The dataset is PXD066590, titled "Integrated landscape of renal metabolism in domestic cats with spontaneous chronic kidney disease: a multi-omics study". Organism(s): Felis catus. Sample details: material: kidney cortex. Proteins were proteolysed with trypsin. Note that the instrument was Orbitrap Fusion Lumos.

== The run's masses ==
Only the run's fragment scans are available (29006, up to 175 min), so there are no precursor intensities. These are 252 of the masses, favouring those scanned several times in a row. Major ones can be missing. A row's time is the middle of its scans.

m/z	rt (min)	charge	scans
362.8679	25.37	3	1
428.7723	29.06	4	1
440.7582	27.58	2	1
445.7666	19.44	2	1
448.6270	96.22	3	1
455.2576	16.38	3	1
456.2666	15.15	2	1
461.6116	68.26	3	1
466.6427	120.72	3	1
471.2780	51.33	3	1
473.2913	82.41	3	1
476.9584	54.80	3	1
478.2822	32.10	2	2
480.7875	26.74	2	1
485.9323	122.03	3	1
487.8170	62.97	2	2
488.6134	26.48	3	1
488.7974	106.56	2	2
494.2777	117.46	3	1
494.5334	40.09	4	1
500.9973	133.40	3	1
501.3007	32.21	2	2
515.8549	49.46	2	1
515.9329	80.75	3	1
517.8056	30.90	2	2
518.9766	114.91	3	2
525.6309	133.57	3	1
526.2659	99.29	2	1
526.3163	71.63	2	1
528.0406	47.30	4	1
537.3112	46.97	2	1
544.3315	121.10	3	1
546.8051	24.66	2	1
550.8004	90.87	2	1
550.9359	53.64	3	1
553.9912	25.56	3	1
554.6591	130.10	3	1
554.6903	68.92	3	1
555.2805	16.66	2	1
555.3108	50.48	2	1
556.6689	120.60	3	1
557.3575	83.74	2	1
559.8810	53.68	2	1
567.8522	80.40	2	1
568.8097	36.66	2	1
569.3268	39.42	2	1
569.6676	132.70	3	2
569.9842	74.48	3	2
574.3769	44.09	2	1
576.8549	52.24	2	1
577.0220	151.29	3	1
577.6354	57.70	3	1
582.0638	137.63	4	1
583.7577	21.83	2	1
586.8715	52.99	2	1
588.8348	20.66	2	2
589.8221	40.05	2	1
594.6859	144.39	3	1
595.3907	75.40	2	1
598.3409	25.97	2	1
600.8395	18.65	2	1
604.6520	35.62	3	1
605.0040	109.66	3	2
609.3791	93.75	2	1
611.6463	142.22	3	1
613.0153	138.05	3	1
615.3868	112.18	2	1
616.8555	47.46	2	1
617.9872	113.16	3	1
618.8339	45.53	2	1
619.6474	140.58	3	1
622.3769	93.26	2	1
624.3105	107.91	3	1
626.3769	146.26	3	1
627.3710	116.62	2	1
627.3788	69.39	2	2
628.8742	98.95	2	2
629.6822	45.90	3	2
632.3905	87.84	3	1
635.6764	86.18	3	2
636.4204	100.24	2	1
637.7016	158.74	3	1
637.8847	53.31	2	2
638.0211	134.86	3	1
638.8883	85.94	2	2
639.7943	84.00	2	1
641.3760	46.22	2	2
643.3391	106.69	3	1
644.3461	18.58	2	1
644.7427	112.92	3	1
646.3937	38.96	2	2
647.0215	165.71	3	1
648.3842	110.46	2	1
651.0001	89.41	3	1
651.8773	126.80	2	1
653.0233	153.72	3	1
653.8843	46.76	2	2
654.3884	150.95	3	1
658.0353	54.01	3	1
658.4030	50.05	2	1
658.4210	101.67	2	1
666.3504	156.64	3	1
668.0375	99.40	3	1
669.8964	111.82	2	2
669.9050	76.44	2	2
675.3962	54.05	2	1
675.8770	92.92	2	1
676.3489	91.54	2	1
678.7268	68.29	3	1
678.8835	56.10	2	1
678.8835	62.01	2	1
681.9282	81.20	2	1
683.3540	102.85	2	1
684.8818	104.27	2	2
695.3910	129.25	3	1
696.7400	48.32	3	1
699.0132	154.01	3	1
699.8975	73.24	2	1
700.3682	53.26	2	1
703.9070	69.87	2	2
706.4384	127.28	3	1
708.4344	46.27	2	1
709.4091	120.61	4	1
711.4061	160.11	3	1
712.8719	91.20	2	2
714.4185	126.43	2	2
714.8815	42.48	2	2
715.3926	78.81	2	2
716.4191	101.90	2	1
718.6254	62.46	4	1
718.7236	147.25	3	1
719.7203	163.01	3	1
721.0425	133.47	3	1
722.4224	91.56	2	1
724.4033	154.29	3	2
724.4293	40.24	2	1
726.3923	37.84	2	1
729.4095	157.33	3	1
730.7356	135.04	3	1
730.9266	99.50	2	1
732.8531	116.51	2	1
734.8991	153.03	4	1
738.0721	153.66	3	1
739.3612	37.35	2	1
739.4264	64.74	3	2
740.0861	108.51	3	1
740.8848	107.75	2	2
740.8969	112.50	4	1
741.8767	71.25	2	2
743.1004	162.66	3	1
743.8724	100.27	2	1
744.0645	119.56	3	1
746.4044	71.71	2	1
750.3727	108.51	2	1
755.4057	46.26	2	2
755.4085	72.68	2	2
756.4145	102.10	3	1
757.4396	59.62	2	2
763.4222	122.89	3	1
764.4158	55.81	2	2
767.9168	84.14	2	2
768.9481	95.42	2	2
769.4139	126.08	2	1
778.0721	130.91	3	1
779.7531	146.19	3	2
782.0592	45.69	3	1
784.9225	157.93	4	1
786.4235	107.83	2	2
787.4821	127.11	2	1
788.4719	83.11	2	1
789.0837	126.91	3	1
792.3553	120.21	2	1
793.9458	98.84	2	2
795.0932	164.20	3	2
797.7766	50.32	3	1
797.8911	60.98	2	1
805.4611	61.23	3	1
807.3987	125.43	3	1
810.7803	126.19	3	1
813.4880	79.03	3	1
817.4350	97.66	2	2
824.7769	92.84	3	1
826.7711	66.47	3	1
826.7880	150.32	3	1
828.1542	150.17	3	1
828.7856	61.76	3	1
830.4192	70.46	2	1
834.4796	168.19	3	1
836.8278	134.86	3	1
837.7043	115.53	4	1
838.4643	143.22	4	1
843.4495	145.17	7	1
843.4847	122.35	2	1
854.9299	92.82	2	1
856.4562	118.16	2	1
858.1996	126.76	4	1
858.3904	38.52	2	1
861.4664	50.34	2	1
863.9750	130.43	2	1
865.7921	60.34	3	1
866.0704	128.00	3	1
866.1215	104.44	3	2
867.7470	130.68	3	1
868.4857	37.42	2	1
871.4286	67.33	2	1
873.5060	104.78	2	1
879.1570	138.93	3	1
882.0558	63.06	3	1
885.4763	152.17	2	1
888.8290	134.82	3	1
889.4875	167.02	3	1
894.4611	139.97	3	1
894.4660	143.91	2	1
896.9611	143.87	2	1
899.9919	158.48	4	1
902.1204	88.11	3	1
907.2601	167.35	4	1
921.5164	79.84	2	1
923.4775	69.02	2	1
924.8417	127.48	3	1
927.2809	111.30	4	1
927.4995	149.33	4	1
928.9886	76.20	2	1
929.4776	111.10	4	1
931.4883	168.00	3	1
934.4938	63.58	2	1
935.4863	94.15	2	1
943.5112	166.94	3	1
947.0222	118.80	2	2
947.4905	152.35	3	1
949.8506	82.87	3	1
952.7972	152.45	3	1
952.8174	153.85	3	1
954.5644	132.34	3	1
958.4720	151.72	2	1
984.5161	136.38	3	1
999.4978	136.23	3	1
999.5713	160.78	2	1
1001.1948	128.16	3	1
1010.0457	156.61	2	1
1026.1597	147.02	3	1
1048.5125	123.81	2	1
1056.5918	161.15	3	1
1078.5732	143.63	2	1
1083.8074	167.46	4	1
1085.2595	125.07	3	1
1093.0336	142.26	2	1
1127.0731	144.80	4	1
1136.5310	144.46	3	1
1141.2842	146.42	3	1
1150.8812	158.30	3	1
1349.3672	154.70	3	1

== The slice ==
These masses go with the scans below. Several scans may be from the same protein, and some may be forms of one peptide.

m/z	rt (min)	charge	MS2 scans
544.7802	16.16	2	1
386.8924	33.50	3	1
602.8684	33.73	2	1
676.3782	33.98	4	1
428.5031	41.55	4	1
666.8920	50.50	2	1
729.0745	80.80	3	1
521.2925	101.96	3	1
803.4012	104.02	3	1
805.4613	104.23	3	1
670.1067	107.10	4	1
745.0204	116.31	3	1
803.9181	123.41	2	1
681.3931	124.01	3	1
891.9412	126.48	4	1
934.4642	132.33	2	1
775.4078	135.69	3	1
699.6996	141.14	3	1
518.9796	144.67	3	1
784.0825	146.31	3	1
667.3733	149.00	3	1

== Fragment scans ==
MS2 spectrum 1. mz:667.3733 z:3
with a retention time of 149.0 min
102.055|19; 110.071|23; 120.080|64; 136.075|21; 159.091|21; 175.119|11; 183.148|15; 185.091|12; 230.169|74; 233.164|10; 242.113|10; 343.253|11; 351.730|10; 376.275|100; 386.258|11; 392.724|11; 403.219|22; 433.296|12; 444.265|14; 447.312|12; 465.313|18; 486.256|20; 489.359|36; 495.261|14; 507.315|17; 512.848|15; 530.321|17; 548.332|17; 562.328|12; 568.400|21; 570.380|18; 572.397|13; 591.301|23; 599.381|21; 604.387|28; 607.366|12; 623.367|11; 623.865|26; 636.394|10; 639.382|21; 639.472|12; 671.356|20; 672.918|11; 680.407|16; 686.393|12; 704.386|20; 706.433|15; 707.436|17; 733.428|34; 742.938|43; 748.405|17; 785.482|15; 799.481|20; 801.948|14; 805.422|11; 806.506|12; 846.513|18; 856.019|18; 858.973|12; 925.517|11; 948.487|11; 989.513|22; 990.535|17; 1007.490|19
What each peak is: 376.275 (y1+), 230.169 (cleaved tag), 120.080 (immonium F), 489.359 (y2+), 733.428 (y4+), 604.387 (y3+), 591.301 (b3+), 989.513 (b7-H2O+), 704.386 (b4+), 102.055 (immonium E), 846.513 (y5+), 444.265 (b2+)
Best candidate: (+229.16)-DVM(+15.99)LTTTFLEDIK(+229.16) (near certain, 99%)
Source protein: Complement component C9 (C9, A0ABI8A5A3)

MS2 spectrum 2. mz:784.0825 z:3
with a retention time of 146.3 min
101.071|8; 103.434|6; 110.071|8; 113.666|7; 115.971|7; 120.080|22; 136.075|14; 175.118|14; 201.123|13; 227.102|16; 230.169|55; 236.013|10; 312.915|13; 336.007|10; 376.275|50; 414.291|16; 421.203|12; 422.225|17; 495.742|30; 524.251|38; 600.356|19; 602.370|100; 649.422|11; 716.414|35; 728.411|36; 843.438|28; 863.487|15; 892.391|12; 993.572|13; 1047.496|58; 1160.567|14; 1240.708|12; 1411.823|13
What each peak is: 602.370 (y3+), 1047.496 (b7+), 230.169 (cleaved tag), 376.275 (y1+), 728.411 (b4+), 716.414 (y4+), 843.438 (b5+), 120.080 (immonium F), 600.356 (b3+), 227.102 (PE internal), 863.487 (y5+), 1160.567 (b8+), 101.071 (immonium Q)
Best candidate: (+229.16)-EQLQDM(+15.99)GLVDLFNPEK(+229.16) (near certain, 99%)
Source protein: Serpin family C member 1 (SERPINC1, A0ABI7WBH0)

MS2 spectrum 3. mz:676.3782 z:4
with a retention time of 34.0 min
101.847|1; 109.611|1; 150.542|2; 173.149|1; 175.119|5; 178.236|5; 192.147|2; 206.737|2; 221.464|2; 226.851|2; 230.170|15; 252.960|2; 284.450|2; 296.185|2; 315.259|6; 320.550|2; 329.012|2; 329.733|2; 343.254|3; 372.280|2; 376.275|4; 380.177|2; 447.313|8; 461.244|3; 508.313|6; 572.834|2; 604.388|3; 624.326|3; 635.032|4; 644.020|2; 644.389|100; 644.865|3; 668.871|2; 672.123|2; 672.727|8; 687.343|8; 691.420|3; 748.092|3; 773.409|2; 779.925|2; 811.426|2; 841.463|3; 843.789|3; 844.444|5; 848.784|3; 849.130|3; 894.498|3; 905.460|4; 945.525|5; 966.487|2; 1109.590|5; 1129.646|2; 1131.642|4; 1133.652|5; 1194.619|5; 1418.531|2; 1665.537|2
What each peak is: 230.170 (cleaved tag), 672.727 (b12+++), 687.343 (y6+), 508.313 (b5++), 844.444 (y13++), 175.119 (y1+), 635.032 (b11+++), 461.244 (y4+), 644.865 (b8++), 748.092 (b14+++), 966.487 (y15++), 779.925 (y12++), 773.409 (b10++), 329.733 (b2++), 672.123 (precursor-NH3++++), 572.834 (b6++)
Best candidate: (+229.16)-K(+229.16)AIEDEGSEQK(+229.16)IPEATNR (near certain, 99%)
Source protein: Serpin family C member 1 (SERPINC1, A0ABI7WBH0)

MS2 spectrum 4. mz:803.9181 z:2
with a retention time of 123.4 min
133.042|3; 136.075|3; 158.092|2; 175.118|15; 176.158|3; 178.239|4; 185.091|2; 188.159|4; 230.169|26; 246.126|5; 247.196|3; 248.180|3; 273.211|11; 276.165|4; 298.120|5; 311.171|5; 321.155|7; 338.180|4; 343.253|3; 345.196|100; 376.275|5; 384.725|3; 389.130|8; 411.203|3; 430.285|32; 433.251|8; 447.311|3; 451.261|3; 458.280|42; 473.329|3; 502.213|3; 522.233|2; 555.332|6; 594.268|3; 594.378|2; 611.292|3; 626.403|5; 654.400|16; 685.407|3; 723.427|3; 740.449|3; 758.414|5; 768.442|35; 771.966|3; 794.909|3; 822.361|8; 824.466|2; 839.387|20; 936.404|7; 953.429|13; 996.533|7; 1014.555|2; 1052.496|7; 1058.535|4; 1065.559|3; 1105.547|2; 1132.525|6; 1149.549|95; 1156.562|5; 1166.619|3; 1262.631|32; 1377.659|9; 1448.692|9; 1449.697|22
What each peak is: 345.196 (b1+), 1149.549 (y9+), 458.280 (b2+), 768.442 (b5+), 1262.631 (y10+), 430.285 (a2+), 230.169 (cleaved tag), 839.387 (y6+), 654.400 (b4+), 175.118 (y1+), 953.429 (y7+), 389.130 (PMC(+57.02) internal), 822.361 (y6-NH3+), 433.251 (y3-H2O+), 996.533 (b7+), 1052.496 (y8+), 321.155 (y2-NH3+), 936.404 (y7-NH3+), 555.332 (b3+), 1132.525 (y9-NH3+), 1156.562 (b8+), 311.171 (PVN internal), 626.403 (a4+), 338.180 (y2+), 611.292 (y4+), 136.075 (immonium Y), 502.213 (PMC(+57.02)I internal), 594.268 (y4-NH3+), 133.042 (immonium C(cam)), 794.909 (precursor-H2O++), 740.449 (a5+), 451.261 (y3+), 158.092 (y1-NH3+)
Best candidate: (+229.16)-DIPVNPMC(+57.02)IYR (near certain, 99%)
Source protein: Serpin family C member 1 (SERPINC1, A0ABI7WBH0)

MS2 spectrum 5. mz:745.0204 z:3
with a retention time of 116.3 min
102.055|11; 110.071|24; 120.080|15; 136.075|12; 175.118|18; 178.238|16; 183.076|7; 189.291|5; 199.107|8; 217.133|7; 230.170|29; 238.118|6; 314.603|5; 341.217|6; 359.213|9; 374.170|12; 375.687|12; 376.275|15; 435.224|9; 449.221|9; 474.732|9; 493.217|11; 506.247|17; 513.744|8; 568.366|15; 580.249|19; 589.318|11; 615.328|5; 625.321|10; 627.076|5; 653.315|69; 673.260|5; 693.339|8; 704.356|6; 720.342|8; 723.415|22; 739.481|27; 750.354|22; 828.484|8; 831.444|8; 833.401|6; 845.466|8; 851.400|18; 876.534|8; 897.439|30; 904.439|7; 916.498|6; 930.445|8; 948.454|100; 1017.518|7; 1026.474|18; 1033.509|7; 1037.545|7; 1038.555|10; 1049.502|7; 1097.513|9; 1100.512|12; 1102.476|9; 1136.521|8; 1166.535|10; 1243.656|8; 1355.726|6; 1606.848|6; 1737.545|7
What each peak is: 948.454 (y9+), 653.315 (b3+), 897.439 (b5+), 230.170 (cleaved tag), 750.354 (y7+), 580.249 (y5+), 175.118 (y1+), 851.400 (y8+), 1026.474 (b6+), 506.247 (b2+), 120.080 (immonium F), 374.170 (PFE internal), 589.318 (b3-CH4SO+), 102.055 (immonium E), 493.217 (y4+), 625.321 (a3+), 1166.535 (b8-H2O+), 1097.513 (b7+), 474.732 (y9++), 359.213 (b1+), 693.339 (y6+), 1136.521 (y11+), 199.107 (TP internal), 930.445 (y9-H2O+), 1049.502 (y10+), 833.401 (y8-H2O+)
Best candidate: (+229.16)-EM(+15.99)FPFEASTPTGISASC(+57.02)R (near certain, 99%)
Source protein: Thymopoietin (TMPO, A0ABI7Z763)

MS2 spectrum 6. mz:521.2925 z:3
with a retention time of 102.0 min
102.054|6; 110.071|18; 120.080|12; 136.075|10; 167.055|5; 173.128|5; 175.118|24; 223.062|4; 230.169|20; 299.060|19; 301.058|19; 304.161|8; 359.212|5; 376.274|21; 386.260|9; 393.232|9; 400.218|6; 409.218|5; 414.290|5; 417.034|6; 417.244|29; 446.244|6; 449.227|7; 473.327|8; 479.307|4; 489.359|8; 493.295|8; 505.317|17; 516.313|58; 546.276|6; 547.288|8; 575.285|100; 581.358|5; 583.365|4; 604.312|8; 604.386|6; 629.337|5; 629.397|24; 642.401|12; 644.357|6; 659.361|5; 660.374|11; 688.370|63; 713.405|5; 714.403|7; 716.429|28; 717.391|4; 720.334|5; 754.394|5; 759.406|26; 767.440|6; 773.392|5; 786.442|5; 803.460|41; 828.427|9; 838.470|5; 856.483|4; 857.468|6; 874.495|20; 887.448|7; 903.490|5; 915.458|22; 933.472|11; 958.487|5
What each peak is: 575.285 (b3+), 688.370 (b4+), 516.313 (y4+), 803.460 (y7+), 417.244 (y3+), 716.429 (y6+), 759.406 (b5+), 175.118 (y1+), 629.397 (y5+), 915.458 (b7-H2O+), 874.495 (y8+), 230.169 (cleaved tag), 933.472 (b7+), 660.374 (a4+), 393.232 (y7-H2O++), 828.427 (b6-H2O+), 304.161 (y2+), 547.288 (a3+), 102.054 (immonium E), 446.244 (b2+), 400.218 (y3-NH3+), 857.468 (y8-NH3+), 359.212 (b1+), 856.483 (y8-H2O+)
Best candidate: (+229.16)-ESEIASSLVLER (near certain, 99%)
Source protein: Single-stranded DNA-binding protein, mitochondrial (SSBP1, A0ABI7YWW2)

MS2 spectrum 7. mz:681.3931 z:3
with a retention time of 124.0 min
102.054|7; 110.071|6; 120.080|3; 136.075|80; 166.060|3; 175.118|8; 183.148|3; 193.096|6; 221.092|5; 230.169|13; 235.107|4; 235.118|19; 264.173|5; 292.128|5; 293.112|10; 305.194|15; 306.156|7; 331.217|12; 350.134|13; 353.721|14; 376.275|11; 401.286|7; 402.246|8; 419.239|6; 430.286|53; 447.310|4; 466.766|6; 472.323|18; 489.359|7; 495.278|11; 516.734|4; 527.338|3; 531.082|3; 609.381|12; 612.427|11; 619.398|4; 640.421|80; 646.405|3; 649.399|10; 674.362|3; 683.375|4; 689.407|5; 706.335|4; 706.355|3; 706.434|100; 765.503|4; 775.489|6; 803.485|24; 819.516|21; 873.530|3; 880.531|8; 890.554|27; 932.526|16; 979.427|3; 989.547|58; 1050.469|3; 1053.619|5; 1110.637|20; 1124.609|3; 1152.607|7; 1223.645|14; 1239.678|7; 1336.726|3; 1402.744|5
What each peak is: 706.434 (y6+), 640.421 (b4+), 136.075 (immonium Y), 989.547 (b7+), 430.286 (b2+), 890.554 (y8+), 803.485 (b5+), 819.516 (y7+), 1110.637 (y10+), 235.118 (PH internal), 472.323 (y4+), 932.526 (b6+), 305.194 (y5++), 353.721 (y6++), 1223.645 (b9+), 230.169 (cleaved tag), 350.134 (YEG internal), 609.381 (y5+), 331.217 (b1+), 612.427 (a4+), 293.112 (YE internal), 175.118 (y1+), 1239.678 (y11+), 1152.607 (b8+), 102.054 (immonium E), 401.286 (y3+), 306.156 (PHA internal), 193.096 (GY-CO internal), 419.239 (ALPH internal), 775.489 (a5+), 110.071 (immonium H), 1053.619 (y9+), 1402.744 (y12+), 292.128 (GYA internal), 221.092 (GY internal), 689.407 (y6-NH3+), 235.107 (YA internal), 1124.609 (a8+), 1336.726 (b10+), 527.338 (b3+), 873.530 (y8-NH3+)
Best candidate: (+229.16)-TVPIYEGYALPHAILR (near certain, 99%)
Source protein: Actin, cytoplasmic 1 (ACTB, A0ABI7WIJ4)

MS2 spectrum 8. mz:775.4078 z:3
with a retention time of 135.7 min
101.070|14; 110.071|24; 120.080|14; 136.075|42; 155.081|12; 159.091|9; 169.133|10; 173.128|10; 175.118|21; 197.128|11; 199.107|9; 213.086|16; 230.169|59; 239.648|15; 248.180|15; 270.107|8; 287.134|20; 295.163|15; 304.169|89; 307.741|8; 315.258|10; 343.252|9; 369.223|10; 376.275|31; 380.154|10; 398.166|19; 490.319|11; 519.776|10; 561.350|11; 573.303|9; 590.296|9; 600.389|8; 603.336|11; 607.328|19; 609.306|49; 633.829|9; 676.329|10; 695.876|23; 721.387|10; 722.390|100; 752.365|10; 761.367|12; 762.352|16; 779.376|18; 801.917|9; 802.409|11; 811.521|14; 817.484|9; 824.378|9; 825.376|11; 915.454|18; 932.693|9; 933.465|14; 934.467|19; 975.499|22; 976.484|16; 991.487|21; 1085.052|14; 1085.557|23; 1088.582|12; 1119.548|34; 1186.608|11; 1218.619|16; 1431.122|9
What each peak is: 722.390 (b4+), 304.169 (y4++), 230.169 (cleaved tag), 609.306 (b3+), 136.075 (immonium Y), 1119.548 (b8+), 695.876 (y12++), 975.499 (y8-H2O+), 175.118 (y1+), 991.487 (b7+), 607.328 (y4+), 398.166 (PDGQ internal), 934.467 (b6+), 779.376 (y6+), 213.086 (PD internal), 762.352 (y6-NH3+), 1218.619 (b9+), 976.484 (y8-NH3+), 295.163 (y4-H2O++), 239.648 (y3++), 101.070 (immonium Q), 120.080 (immonium F), 761.367 (y6-H2O+), 1088.582 (y9-H2O+), 603.336 (y10++), 590.296 (y4-NH3+), 801.917 (y14++), 270.107 (PDG internal)
Best candidate: (+229.16)-SYELPDGQVITIGN(+0.98)ERFR (near certain, 99%)
Source protein: Actin, cytoplasmic 1 (ACTB, A0ABI7WIJ4)

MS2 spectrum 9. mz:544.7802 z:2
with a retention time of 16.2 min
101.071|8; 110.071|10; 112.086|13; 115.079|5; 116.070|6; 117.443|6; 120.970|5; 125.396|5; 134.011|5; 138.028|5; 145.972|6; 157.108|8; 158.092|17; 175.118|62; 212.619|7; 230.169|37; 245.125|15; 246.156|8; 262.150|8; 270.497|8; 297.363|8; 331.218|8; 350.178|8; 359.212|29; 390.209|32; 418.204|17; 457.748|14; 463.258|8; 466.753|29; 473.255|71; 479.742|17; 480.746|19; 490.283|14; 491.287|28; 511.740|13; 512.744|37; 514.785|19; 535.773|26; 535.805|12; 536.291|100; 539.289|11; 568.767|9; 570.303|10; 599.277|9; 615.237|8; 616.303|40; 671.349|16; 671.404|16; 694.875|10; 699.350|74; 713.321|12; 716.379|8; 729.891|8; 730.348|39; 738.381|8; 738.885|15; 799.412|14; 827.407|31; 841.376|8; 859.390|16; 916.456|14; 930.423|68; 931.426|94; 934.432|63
What each peak is: 699.350 (b4+), 473.255 (b2+), 175.118 (y1+), 616.303 (y5+), 730.348 (y6+), 230.169 (cleaved tag), 390.209 (y3+), 827.407 (b5+), 359.212 (b1+), 535.773 (precursor-H2O++), 158.092 (y1-NH3+), 671.349 (a4+), 245.125 (y2-NH3+), 799.412 (a5+), 112.086 (immonium R-NH3), 713.321 (y6-NH3+), 570.303 (b3+), 599.277 (y5-NH3+), 331.218 (a1+), 262.150 (y2+), 157.108 (y1-H2O+), 101.071 (immonium Q)
Best candidate: (+229.16)-ENPEQSR (near certain, 99%)
Source protein: Serpin family C member 1 (SERPINC1, A0ABI7WBH0)

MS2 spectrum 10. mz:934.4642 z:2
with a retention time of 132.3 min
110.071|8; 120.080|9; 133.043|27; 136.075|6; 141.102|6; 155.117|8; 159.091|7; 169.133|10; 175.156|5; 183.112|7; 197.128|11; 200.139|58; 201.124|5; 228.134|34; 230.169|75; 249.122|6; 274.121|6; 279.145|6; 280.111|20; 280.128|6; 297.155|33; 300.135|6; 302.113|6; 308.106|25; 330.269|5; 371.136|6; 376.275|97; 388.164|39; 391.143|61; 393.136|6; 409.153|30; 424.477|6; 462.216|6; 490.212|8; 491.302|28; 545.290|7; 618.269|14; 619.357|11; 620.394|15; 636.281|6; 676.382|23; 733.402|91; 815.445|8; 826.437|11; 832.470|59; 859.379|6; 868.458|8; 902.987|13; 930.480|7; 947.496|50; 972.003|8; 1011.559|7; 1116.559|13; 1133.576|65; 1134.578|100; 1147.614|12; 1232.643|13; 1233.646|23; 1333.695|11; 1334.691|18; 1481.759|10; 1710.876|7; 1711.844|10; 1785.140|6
What each peak is: 376.275 (y1+), 733.402 (y5+), 230.169 (cleaved tag), 1133.576 (y8+), 391.143 (C(+57.02)FT-H2O internal), 832.470 (y6+), 200.139 (a2+), 947.496 (y7+), 388.164 (b3+), 228.134 (b2+), 409.153 (C(+57.02)FT internal), 491.302 (y2+), 133.043 (immonium C(cam)), 308.106 (C(+57.02)F internal), 676.382 (y4+), 280.111 (C(+57.02)F-CO internal), 618.269 (b5-H2O+), 1116.559 (y8-NH3+), 1232.643 (y9+), 619.357 (y3+), 1333.695 (y10+), 120.080 (immonium F), 815.445 (y6-NH3+), 183.112 (TV-H2O internal), 159.091 (immonium W), 249.122 (FT internal), 371.136 (b3-NH3+), 636.281 (b5+), 302.113 (WD internal), 274.121 (IC(+57.02) internal), 201.124 (TV internal)
Best candidate: NIC(+57.02)FTVWDVGGQDK(+229.16) (near certain, 99%)
Source protein: ADP-ribosylation factor (A0ABI7ZT40)

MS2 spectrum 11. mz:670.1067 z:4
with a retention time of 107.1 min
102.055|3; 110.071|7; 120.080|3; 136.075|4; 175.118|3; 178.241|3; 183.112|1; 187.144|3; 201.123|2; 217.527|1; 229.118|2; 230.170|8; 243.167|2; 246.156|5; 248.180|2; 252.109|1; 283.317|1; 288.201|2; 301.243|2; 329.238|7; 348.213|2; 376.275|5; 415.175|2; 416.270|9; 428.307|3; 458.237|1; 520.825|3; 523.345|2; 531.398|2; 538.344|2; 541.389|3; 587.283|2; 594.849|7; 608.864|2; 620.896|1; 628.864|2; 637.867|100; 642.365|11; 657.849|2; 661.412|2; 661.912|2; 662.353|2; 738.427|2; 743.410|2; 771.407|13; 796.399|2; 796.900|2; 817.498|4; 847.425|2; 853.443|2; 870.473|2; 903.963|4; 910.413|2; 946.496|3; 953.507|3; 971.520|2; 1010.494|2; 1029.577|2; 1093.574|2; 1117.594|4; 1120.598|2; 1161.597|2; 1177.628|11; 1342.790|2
What each peak is: 771.407 (b5+), 642.365 (b4+), 1177.628 (y10+), 416.270 (b2+), 230.170 (cleaved tag), 329.238 (b1+), 110.071 (immonium H), 136.075 (immonium Y), 102.055 (immonium E), 175.118 (y1+), 953.507 (b7-H2O+), 301.243 (a1+), 796.900 (y13++ M+1), 870.473 (b6+), 657.849 (y11++), 738.427 (y6+), 538.344 (y4+), 743.410 (a5+), 288.201 (y2+), 796.399 (y13++), 971.520 (b7+)
Best candidate: (+229.16)-VSPEEVTIYNHPDVQAELHIR as its M+2 isotope (near certain, 99%)
Source protein: Nucleoporin 210 (NUP210, A0ABI7XEN2)

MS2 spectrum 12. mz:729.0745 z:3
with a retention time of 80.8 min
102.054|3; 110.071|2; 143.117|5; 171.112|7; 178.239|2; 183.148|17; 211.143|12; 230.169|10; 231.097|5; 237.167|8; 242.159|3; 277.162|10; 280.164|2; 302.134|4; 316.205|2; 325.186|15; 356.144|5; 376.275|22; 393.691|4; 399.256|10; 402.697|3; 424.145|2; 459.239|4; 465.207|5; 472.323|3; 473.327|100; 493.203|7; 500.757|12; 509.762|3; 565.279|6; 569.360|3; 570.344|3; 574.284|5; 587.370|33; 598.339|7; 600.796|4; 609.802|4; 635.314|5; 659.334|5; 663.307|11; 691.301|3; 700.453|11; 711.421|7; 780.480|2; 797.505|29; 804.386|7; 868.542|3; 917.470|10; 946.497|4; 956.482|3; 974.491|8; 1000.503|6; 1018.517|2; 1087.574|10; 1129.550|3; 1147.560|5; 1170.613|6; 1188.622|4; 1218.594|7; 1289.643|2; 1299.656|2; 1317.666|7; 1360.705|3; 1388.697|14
What each peak is: 473.327 (y2+), 587.370 (y3+), 797.505 (y5+), 376.275 (y1+), 183.148 (PL-CO internal), 325.186 (PLN internal), 1388.697 (b13+), 211.143 (PL internal), 663.307 (b6+), 700.453 (y4+), 1087.574 (b10+), 399.256 (y5++), 230.169 (cleaved tag), 237.167 (y2++), 974.491 (b9+), 493.203 (PEEH internal), 1317.666 (b12+), 171.112 (b2+), 1170.613 (b11-H2O+), 143.117 (a2+), 231.097 (TE internal), 356.144 (PEE internal), 465.207 (EHPT internal), 635.314 (a6+), 659.334 (b12++), 1188.622 (b11+), 302.134 (TEA internal), 946.497 (a9+), 570.344 (y3-NH3+), 569.360 (y3-H2O+), 102.054 (immonium E), 956.482 (b9-H2O+), 1360.705 (a13+), 868.542 (y6+), 691.301 (PEEHPT internal), 780.480 (y5-NH3+), 110.071 (immonium H), 1299.656 (b12-H2O+)
Best candidate: VAPEEHPTLLTEAPLNPK(+229.16) (near certain, 99%)
Source protein: a variant or close relative of Actin, cytoplasmic 1 (ACTB, A0ABI7WIJ4)

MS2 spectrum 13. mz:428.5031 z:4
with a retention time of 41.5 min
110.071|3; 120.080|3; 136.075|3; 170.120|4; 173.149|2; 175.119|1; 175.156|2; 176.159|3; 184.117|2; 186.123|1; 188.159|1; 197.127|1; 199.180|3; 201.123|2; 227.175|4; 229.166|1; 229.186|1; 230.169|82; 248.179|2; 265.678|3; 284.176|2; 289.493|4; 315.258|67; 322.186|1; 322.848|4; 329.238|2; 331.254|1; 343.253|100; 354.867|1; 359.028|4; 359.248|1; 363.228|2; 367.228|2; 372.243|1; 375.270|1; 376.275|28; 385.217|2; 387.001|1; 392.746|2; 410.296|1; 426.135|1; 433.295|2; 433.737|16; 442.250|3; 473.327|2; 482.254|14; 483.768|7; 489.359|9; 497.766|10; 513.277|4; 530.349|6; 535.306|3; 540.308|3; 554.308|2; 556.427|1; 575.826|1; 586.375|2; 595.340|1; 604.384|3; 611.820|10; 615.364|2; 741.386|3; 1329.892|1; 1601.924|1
What each peak is: 230.169 (cleaved tag), 376.275 (y1+), 433.737 (b5++), 482.254 (b2+), 611.820 (b8++), 497.766 (b6++), 489.359 (y2+), 513.277 (IRN(+0.98)Q internal), 289.493 (b5+++), 110.071 (immonium H), 604.384 (y3+), 367.228 (b1+), 554.308 (b7++), 385.217 (DIR internal), 184.117 (b1++), 586.375 (y3-H2O+), 359.248 (y1-NH3+), 595.340 (b3+)
Best candidate: (+229.16)-HDIRN(+0.98)QLDLK(+229.16) (near certain, 98%)
Source protein: FMN hydroxy acid dehydrogenase domain-containing protein (HAO2, A0ABI8A0E3)

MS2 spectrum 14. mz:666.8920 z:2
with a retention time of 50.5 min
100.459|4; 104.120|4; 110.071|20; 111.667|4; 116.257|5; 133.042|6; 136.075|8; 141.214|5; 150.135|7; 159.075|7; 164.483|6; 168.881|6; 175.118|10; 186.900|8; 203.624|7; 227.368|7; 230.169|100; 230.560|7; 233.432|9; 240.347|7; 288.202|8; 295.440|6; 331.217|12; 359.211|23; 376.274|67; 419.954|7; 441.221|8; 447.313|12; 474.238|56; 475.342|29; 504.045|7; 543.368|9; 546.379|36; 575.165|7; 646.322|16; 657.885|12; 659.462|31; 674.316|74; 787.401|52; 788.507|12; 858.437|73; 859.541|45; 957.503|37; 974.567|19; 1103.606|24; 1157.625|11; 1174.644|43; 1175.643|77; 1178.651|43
What each peak is: 230.169 (cleaved tag), 674.316 (b4+), 858.437 (b6+), 376.274 (y1+), 474.238 (b2+), 787.401 (b5+), 859.541 (y6+), 957.503 (b7+), 546.379 (y3+), 659.462 (y4+), 475.342 (y2+), 359.211 (b1+), 974.567 (y7+), 646.322 (a4+), 657.885 (precursor-H2O++), 788.507 (y5+), 331.217 (a1+)
Best candidate: (+229.16)-EDAELAVK(+229.16) (near certain, 99%)
Source protein: FMN hydroxy acid dehydrogenase domain-containing protein (HAO2, A0ABI8A0E3)

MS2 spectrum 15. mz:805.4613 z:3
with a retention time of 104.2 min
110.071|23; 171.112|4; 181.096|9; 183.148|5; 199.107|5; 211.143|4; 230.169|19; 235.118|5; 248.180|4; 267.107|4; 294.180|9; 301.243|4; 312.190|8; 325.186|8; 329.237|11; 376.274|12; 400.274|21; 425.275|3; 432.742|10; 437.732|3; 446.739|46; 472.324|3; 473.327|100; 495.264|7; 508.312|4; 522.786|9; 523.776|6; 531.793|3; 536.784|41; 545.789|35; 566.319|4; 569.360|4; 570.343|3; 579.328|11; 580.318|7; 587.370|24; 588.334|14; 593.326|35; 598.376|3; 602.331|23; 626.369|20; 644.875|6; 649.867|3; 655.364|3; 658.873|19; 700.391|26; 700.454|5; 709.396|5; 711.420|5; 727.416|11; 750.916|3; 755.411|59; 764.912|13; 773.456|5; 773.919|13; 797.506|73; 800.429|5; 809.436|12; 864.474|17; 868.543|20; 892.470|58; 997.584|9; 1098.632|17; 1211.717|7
Relative to scan 12, the neutral mass is about 229.16 Da heavier. The peaks in common include scan 12's y1+, y2+, y3+, y4+, y5+ and y6+. Moved by the same mass, divided by the ion's charge: that scan's b2+ to 400.274, b6+ to 892.470, b12++ to 773.919.
What each peak is: 473.327 (y2+), 797.506 (y5+), 755.411 (b5+), 892.470 (b6+), 446.739 (b6++), 536.784 (b8-H2O++), 545.789 (b8++), 593.326 (b9-H2O++), 700.391 (b11-H2O++), 587.370 (y3+), 110.071 (immonium H), 602.331 (b9++), 400.274 (b2+), 868.543 (y6+), 626.369 (b4+), 230.169 (cleaved tag), 658.873 (b10++), 864.474 (a6+), 1098.632 (y8+), 764.912 (b12-H2O++), 773.919 (b12++), 376.274 (y1+), 809.436 (b13++), 329.237 (b1+), 727.416 (a5+), 294.180 (PTL-H2O internal), 997.584 (y7+), 181.096 (PT-H2O internal), 312.190 (PTL internal), 325.186 (PLN internal), 1211.717 (y9+), 495.264 (b7++), 183.148 (PL-CO internal), 199.107 (PT internal), 709.396 (b11++), 700.454 (y4+), 235.118 (HP internal), 800.429 (b13-H2O++), 569.360 (y3-H2O+), 301.243 (a1+), 267.107 (EH internal), 211.143 (PL internal), 171.112 (PT-CO internal), 649.867 (b10-H2O++), 598.376 (a4+), 570.343 (y3-NH3+), 425.275 (PTLL internal), 437.732 (b6-H2O++), 655.364 (PTLLTE internal)
Best candidate: (+229.16)-VAPEEHPTLLTEAPLNPK(+229.16) (near certain, 99%)
Source protein: a variant or close relative of Actin, cytoplasmic 1 (ACTB, A0ABI7WIJ4)

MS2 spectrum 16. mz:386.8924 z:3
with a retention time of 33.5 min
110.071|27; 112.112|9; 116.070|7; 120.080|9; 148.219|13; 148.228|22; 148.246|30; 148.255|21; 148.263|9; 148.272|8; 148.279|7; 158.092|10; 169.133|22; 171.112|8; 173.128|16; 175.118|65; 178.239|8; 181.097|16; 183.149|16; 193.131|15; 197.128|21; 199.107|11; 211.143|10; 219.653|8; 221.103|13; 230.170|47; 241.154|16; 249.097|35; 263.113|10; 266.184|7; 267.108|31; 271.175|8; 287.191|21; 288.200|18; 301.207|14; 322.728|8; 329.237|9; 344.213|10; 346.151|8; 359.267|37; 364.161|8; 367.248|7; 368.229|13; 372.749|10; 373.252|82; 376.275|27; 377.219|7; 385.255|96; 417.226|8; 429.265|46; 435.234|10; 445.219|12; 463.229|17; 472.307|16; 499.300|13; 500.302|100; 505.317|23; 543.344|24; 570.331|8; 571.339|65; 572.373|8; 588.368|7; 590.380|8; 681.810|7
What each peak is: 385.255 (y3+), 175.118 (y1+), 249.097 (b2-H2O+), 267.108 (b2+), 110.071 (immonium H), 288.200 (y2+), 463.229 (b4+), 193.131 (y3++), 368.229 (y3-NH3+), 445.219 (b4-H2O+), 158.092 (y1-NH3+), 435.234 (a4+), 271.175 (y2-NH3+), 346.151 (b3-H2O+), 364.161 (b3+)
Best candidate: EHPVPTLPLR (near certain, 99%)
Source protein: SH3 domain-containing protein (HCLS1, A0ABI7YSE6)

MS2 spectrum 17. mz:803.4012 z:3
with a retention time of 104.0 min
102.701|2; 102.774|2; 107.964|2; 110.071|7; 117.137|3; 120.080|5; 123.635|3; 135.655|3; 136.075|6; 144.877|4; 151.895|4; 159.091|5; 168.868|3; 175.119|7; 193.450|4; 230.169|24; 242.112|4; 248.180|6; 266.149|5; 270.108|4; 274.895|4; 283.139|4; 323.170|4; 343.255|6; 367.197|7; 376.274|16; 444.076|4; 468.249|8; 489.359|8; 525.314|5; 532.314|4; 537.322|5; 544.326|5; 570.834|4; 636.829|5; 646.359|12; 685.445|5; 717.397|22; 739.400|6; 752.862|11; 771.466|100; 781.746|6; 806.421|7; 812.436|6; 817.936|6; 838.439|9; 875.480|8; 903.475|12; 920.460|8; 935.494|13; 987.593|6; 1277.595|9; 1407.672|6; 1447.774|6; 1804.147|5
What each peak is: 230.169 (cleaved tag), 717.397 (b5+), 935.494 (y9+), 646.359 (b4+), 903.475 (b6+), 752.862 (y15++), 838.439 (y8+), 875.480 (a6+), 468.249 (y9++), 175.119 (y1+), 1407.672 (y14+), 343.255 (b1+), 525.314 (y5+), 266.149 (PPA internal), 159.091 (immonium W), 323.170 (PPAG internal)
Best candidate: (+229.16)-ISSEAWPPAGSC(+57.02)PPSEPGPVR as its M+1 isotope (very likely, 90%)
Source protein: SH3 domain-containing protein (HCLS1, A0ABI7YSE6)

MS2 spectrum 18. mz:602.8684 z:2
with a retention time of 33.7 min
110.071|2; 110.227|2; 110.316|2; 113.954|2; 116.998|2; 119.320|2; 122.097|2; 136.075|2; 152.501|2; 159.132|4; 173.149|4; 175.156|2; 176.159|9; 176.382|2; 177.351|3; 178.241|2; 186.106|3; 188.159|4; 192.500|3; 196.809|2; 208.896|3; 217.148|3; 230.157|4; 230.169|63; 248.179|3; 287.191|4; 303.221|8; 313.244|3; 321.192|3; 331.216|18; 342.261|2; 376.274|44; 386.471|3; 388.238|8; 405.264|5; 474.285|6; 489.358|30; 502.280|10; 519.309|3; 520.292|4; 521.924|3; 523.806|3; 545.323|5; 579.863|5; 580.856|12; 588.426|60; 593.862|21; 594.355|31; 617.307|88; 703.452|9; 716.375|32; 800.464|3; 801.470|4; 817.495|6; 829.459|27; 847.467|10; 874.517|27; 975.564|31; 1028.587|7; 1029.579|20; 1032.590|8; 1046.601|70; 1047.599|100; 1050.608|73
What each peak is: 617.307 (b4+), 230.169 (cleaved tag), 588.426 (y3+), 376.274 (y1+), 716.375 (b5+), 594.355 (precursor-NH3++), 489.358 (y2+), 829.459 (b6+), 874.517 (y6+), 593.862 (precursor-H2O++), 331.216 (b1+), 502.280 (b3+), 703.452 (y4+), 303.221 (a1+), 388.238 (b2+), 474.285 (a3+), 817.495 (y5+), 801.470 (a6+), 800.464 (y5-NH3+)
Best candidate: (+229.16)-TGNDVLK(+229.16) (near certain, 99%)
Source protein: FMN hydroxy acid dehydrogenase domain-containing protein (HAO2, A0ABI8A0E3)

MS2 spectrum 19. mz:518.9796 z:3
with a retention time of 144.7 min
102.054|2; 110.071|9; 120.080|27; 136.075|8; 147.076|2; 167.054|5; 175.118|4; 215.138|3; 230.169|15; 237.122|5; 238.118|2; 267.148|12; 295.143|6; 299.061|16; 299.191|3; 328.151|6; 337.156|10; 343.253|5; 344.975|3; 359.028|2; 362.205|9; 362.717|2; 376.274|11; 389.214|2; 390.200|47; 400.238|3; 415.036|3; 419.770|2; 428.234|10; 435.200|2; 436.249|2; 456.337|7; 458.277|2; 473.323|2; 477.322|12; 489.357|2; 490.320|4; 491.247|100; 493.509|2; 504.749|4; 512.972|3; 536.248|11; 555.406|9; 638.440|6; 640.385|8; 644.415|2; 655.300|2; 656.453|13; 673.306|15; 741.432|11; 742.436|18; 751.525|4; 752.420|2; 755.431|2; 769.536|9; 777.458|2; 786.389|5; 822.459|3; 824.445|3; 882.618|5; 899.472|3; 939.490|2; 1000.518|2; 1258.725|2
What each peak is: 230.169 (cleaved tag), 673.306 (y5+), 656.453 (b4+), 536.248 (y4+), 337.156 (y5++), 110.071 (immonium H), 555.406 (b3+), 769.536 (b5+), 456.337 (b2+), 638.440 (b4-H2O+), 328.151 (y5-H2O++), 882.618 (b6+), 786.389 (y6+), 343.253 (b1+), 175.118 (y1+), 751.525 (b5-H2O+), 512.972 (precursor-H2O+++), 899.472 (y7+), 1000.518 (y8+), 435.200 (y3+), 102.054 (immonium E), 655.300 (y5-H2O+)
Best candidate: (+229.16)-ILVTLLHTMER (near certain, 99%)
Source protein: Acetyl-CoA acetyltransferase 2 (HMGCLL1, A0ABI7Z4M2)

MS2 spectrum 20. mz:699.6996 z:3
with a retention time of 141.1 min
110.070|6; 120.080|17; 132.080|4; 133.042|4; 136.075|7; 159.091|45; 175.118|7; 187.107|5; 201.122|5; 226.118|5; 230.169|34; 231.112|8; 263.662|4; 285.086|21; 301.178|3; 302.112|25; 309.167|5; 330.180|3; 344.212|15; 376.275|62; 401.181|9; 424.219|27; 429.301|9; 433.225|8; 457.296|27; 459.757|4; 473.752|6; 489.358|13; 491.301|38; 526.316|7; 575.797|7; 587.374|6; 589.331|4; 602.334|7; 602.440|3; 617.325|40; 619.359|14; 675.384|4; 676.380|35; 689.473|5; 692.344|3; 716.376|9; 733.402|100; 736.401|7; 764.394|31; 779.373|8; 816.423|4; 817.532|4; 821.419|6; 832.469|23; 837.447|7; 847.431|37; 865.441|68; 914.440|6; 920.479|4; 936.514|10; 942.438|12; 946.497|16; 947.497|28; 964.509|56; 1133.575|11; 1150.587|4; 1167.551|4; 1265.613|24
Against scan 10, the neutral mass is about 229.16 Da heavier. Shared peaks include scan 10's y1+, y2+, y3+, y4+, y5+, y6+, y7+ and y8+. Shifted by that mass: scan 10's b2+ to 457.296, b3+ to 617.325, b5+ to 865.441.
What each peak is: 733.402 (y5+), 865.441 (b5+), 376.275 (y1+), 964.509 (b6+), 159.091 (immonium W), 617.325 (b3+), 491.301 (y2+), 847.431 (b5-H2O+), 676.380 (y4+), 230.169 (cleaved tag), 764.394 (b4+), 947.497 (y7+), 457.296 (b2+), 302.112 (WD internal), 1265.613 (b8+), 832.469 (y6+), 120.080 (immonium F), 946.497 (b6-H2O+), 344.212 (b1+), 619.359 (y3+), 1133.575 (y8+), 936.514 (a6+), 401.181 (VWD internal), 429.301 (a2+), 716.376 (y5-NH3+), 602.334 (y3-NH3+), 736.401 (a4+), 837.447 (a5+), 201.122 (TV internal), 589.331 (a3+), 1150.587 (b7+), 133.042 (immonium C(cam)), 330.180 (y4-NH3++), 301.178 (y3-H2O++)
Best candidate: (+229.16)-NIC(+57.02)FTVWDVGGQDK(+229.16) (near certain, 99%)
Source protein: ADP-ribosylation factor (A0ABI7ZT40)

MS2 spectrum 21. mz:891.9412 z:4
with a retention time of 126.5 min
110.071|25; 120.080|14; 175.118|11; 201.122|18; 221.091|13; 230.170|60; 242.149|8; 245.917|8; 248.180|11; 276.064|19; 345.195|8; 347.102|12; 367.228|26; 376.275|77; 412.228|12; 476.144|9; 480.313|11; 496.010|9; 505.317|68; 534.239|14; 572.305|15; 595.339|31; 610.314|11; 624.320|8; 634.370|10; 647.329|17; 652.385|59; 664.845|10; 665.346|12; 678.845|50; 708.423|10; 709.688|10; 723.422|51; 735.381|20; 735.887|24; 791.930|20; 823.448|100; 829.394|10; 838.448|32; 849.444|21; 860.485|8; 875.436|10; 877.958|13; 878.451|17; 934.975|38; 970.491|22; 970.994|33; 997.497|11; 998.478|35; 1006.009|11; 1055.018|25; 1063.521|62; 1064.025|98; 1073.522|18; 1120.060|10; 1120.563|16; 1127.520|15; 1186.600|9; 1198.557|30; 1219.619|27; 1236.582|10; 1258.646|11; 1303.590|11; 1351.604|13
What each peak is: 823.448 (b5+), 1064.025 (b18++ M+1), 376.275 (y1+), 505.317 (y2+), 1063.521 (b18++), 230.170 (cleaved tag), 652.385 (y3+), 723.422 (y4+), 678.845 (b10++), 934.975 (b15++), 998.478 (y6+), 970.994 (b16++ M+1), 838.448 (y5+), 595.339 (b3+), 1198.557 (y8+), 1219.619 (b9+), 367.228 (b1+), 110.071 (immonium H), 1055.018 (b18-NH3++), 735.887 (b11++ M+1), 970.491 (b16++), 849.444 (b13++), 735.381 (b11++), 791.930 (b12++), 276.064 (C(+57.02)D internal), 647.329 (b16+++), 1120.563 (b19++ M+1), 1127.520 (y7+), 120.080 (immonium F), 534.239 (PNNAH internal), 877.958 (b14++), 347.102 (C(+57.02)DA internal), 412.228 (b5++), 480.313 (b2+), 997.497 (b17-NH3++), 610.314 (b9++), 1006.009 (b17++), 634.370 (y3-H2O+), 1120.060 (b19++), 708.423 (b4+), 476.144 (AEC(+57.02)D internal), 242.149 (LQ internal)
Best candidate: (+229.16)-HIDIDPNNAHILDGNAADLQAEC(+57.02)DAFEK(+229.16) (near certain, 99%)
Source protein: Glucosamine-6-phosphate isomerase (GNPDA2, A0ABI7XUD9)

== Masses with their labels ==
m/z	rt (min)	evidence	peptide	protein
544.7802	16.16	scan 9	(+229.16)-ENPEQSR	SERPINC1
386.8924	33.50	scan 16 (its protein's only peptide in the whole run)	EHPVPTLPLR	HCLS1 (rests on one peptide)
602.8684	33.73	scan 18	(+229.16)-TGNDVLK(+229.16)	HAO2
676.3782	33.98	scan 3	(+229.16)-K(+229.16)AIEDEGSEQK(+229.16)IPEATNR	SERPINC1
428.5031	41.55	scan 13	(+229.16)-HDIRN(+0.98)QLDLK(+229.16)	HAO2
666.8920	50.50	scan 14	(+229.16)-EDAELAVK(+229.16)	HAO2
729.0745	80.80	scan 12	VAPEEHPTLLTEAPLNPK(+229.16)	a variant or close relative of ACTB
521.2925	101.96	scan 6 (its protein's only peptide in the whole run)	(+229.16)-ESEIASSLVLER	SSBP1 (rests on one peptide)
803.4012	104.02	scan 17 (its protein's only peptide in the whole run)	(+229.16)-ISSEAWPPAGSC(+57.02)PPSEPGPVR as its M+1 isotope	HCLS1 (rests on one peptide)
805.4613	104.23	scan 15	(+229.16)-VAPEEHPTLLTEAPLNPK(+229.16)	a variant or close relative of ACTB
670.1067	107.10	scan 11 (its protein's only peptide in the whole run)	(+229.16)-VSPEEVTIYNHPDVQAELHIR as its M+2 isotope	NUP210 (rests on one peptide)
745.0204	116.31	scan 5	(+229.16)-EM(+15.99)FPFEASTPTGISASC(+57.02)R	TMPO
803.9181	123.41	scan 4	(+229.16)-DIPVNPMC(+57.02)IYR	SERPINC1
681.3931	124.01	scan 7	(+229.16)-TVPIYEGYALPHAILR	ACTB
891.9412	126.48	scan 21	(+229.16)-HIDIDPNNAHILDGNAADLQAEC(+57.02)DAFEK(+229.16)	GNPDA2
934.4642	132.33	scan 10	NIC(+57.02)FTVWDVGGQDK(+229.16)	ADP-ribosylation factor (A0ABI7ZT40)
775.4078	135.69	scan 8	(+229.16)-SYELPDGQVITIGN(+0.98)ERFR	ACTB
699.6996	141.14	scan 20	(+229.16)-NIC(+57.02)FTVWDVGGQDK(+229.16)	ADP-ribosylation factor (A0ABI7ZT40)
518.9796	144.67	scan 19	(+229.16)-ILVTLLHTMER	HMGCLL1
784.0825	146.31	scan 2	(+229.16)-EQLQDM(+15.99)GLVDLFNPEK(+229.16)	SERPINC1
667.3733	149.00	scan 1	(+229.16)-DVM(+15.99)LTTTFLEDIK(+229.16)	Complement component C9 (A0ABI8A5A3)

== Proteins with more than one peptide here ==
- Scans 2, 3, 4 and 9: 4 peptides of Serpin family C member 1 (SERPINC1, A0ABI7WBH0). These scans cover residues 46-56, 61-78, 209-215 and 365-380 of its 449 residues.
- Scans 7, 8, 12 and 15: 3 peptides of Actin, cytoplasmic 1 (ACTB, A0ABI7WIJ4) or of its close relatives.
- Scans 13, 14 and 18: 3 peptides of FMN hydroxy acid dehydrogenase domain-containing protein (HAO2, A0ABI8A0E3). These scans cover residues 167-176, 230-237 and 284-290 of its 377 residues.
- Scans 16 and 17: 2 peptides of SH3 domain-containing protein (HCLS1, A0ABI7YSE6). These scans cover residues 298-318 and 322-331 of its 494 residues.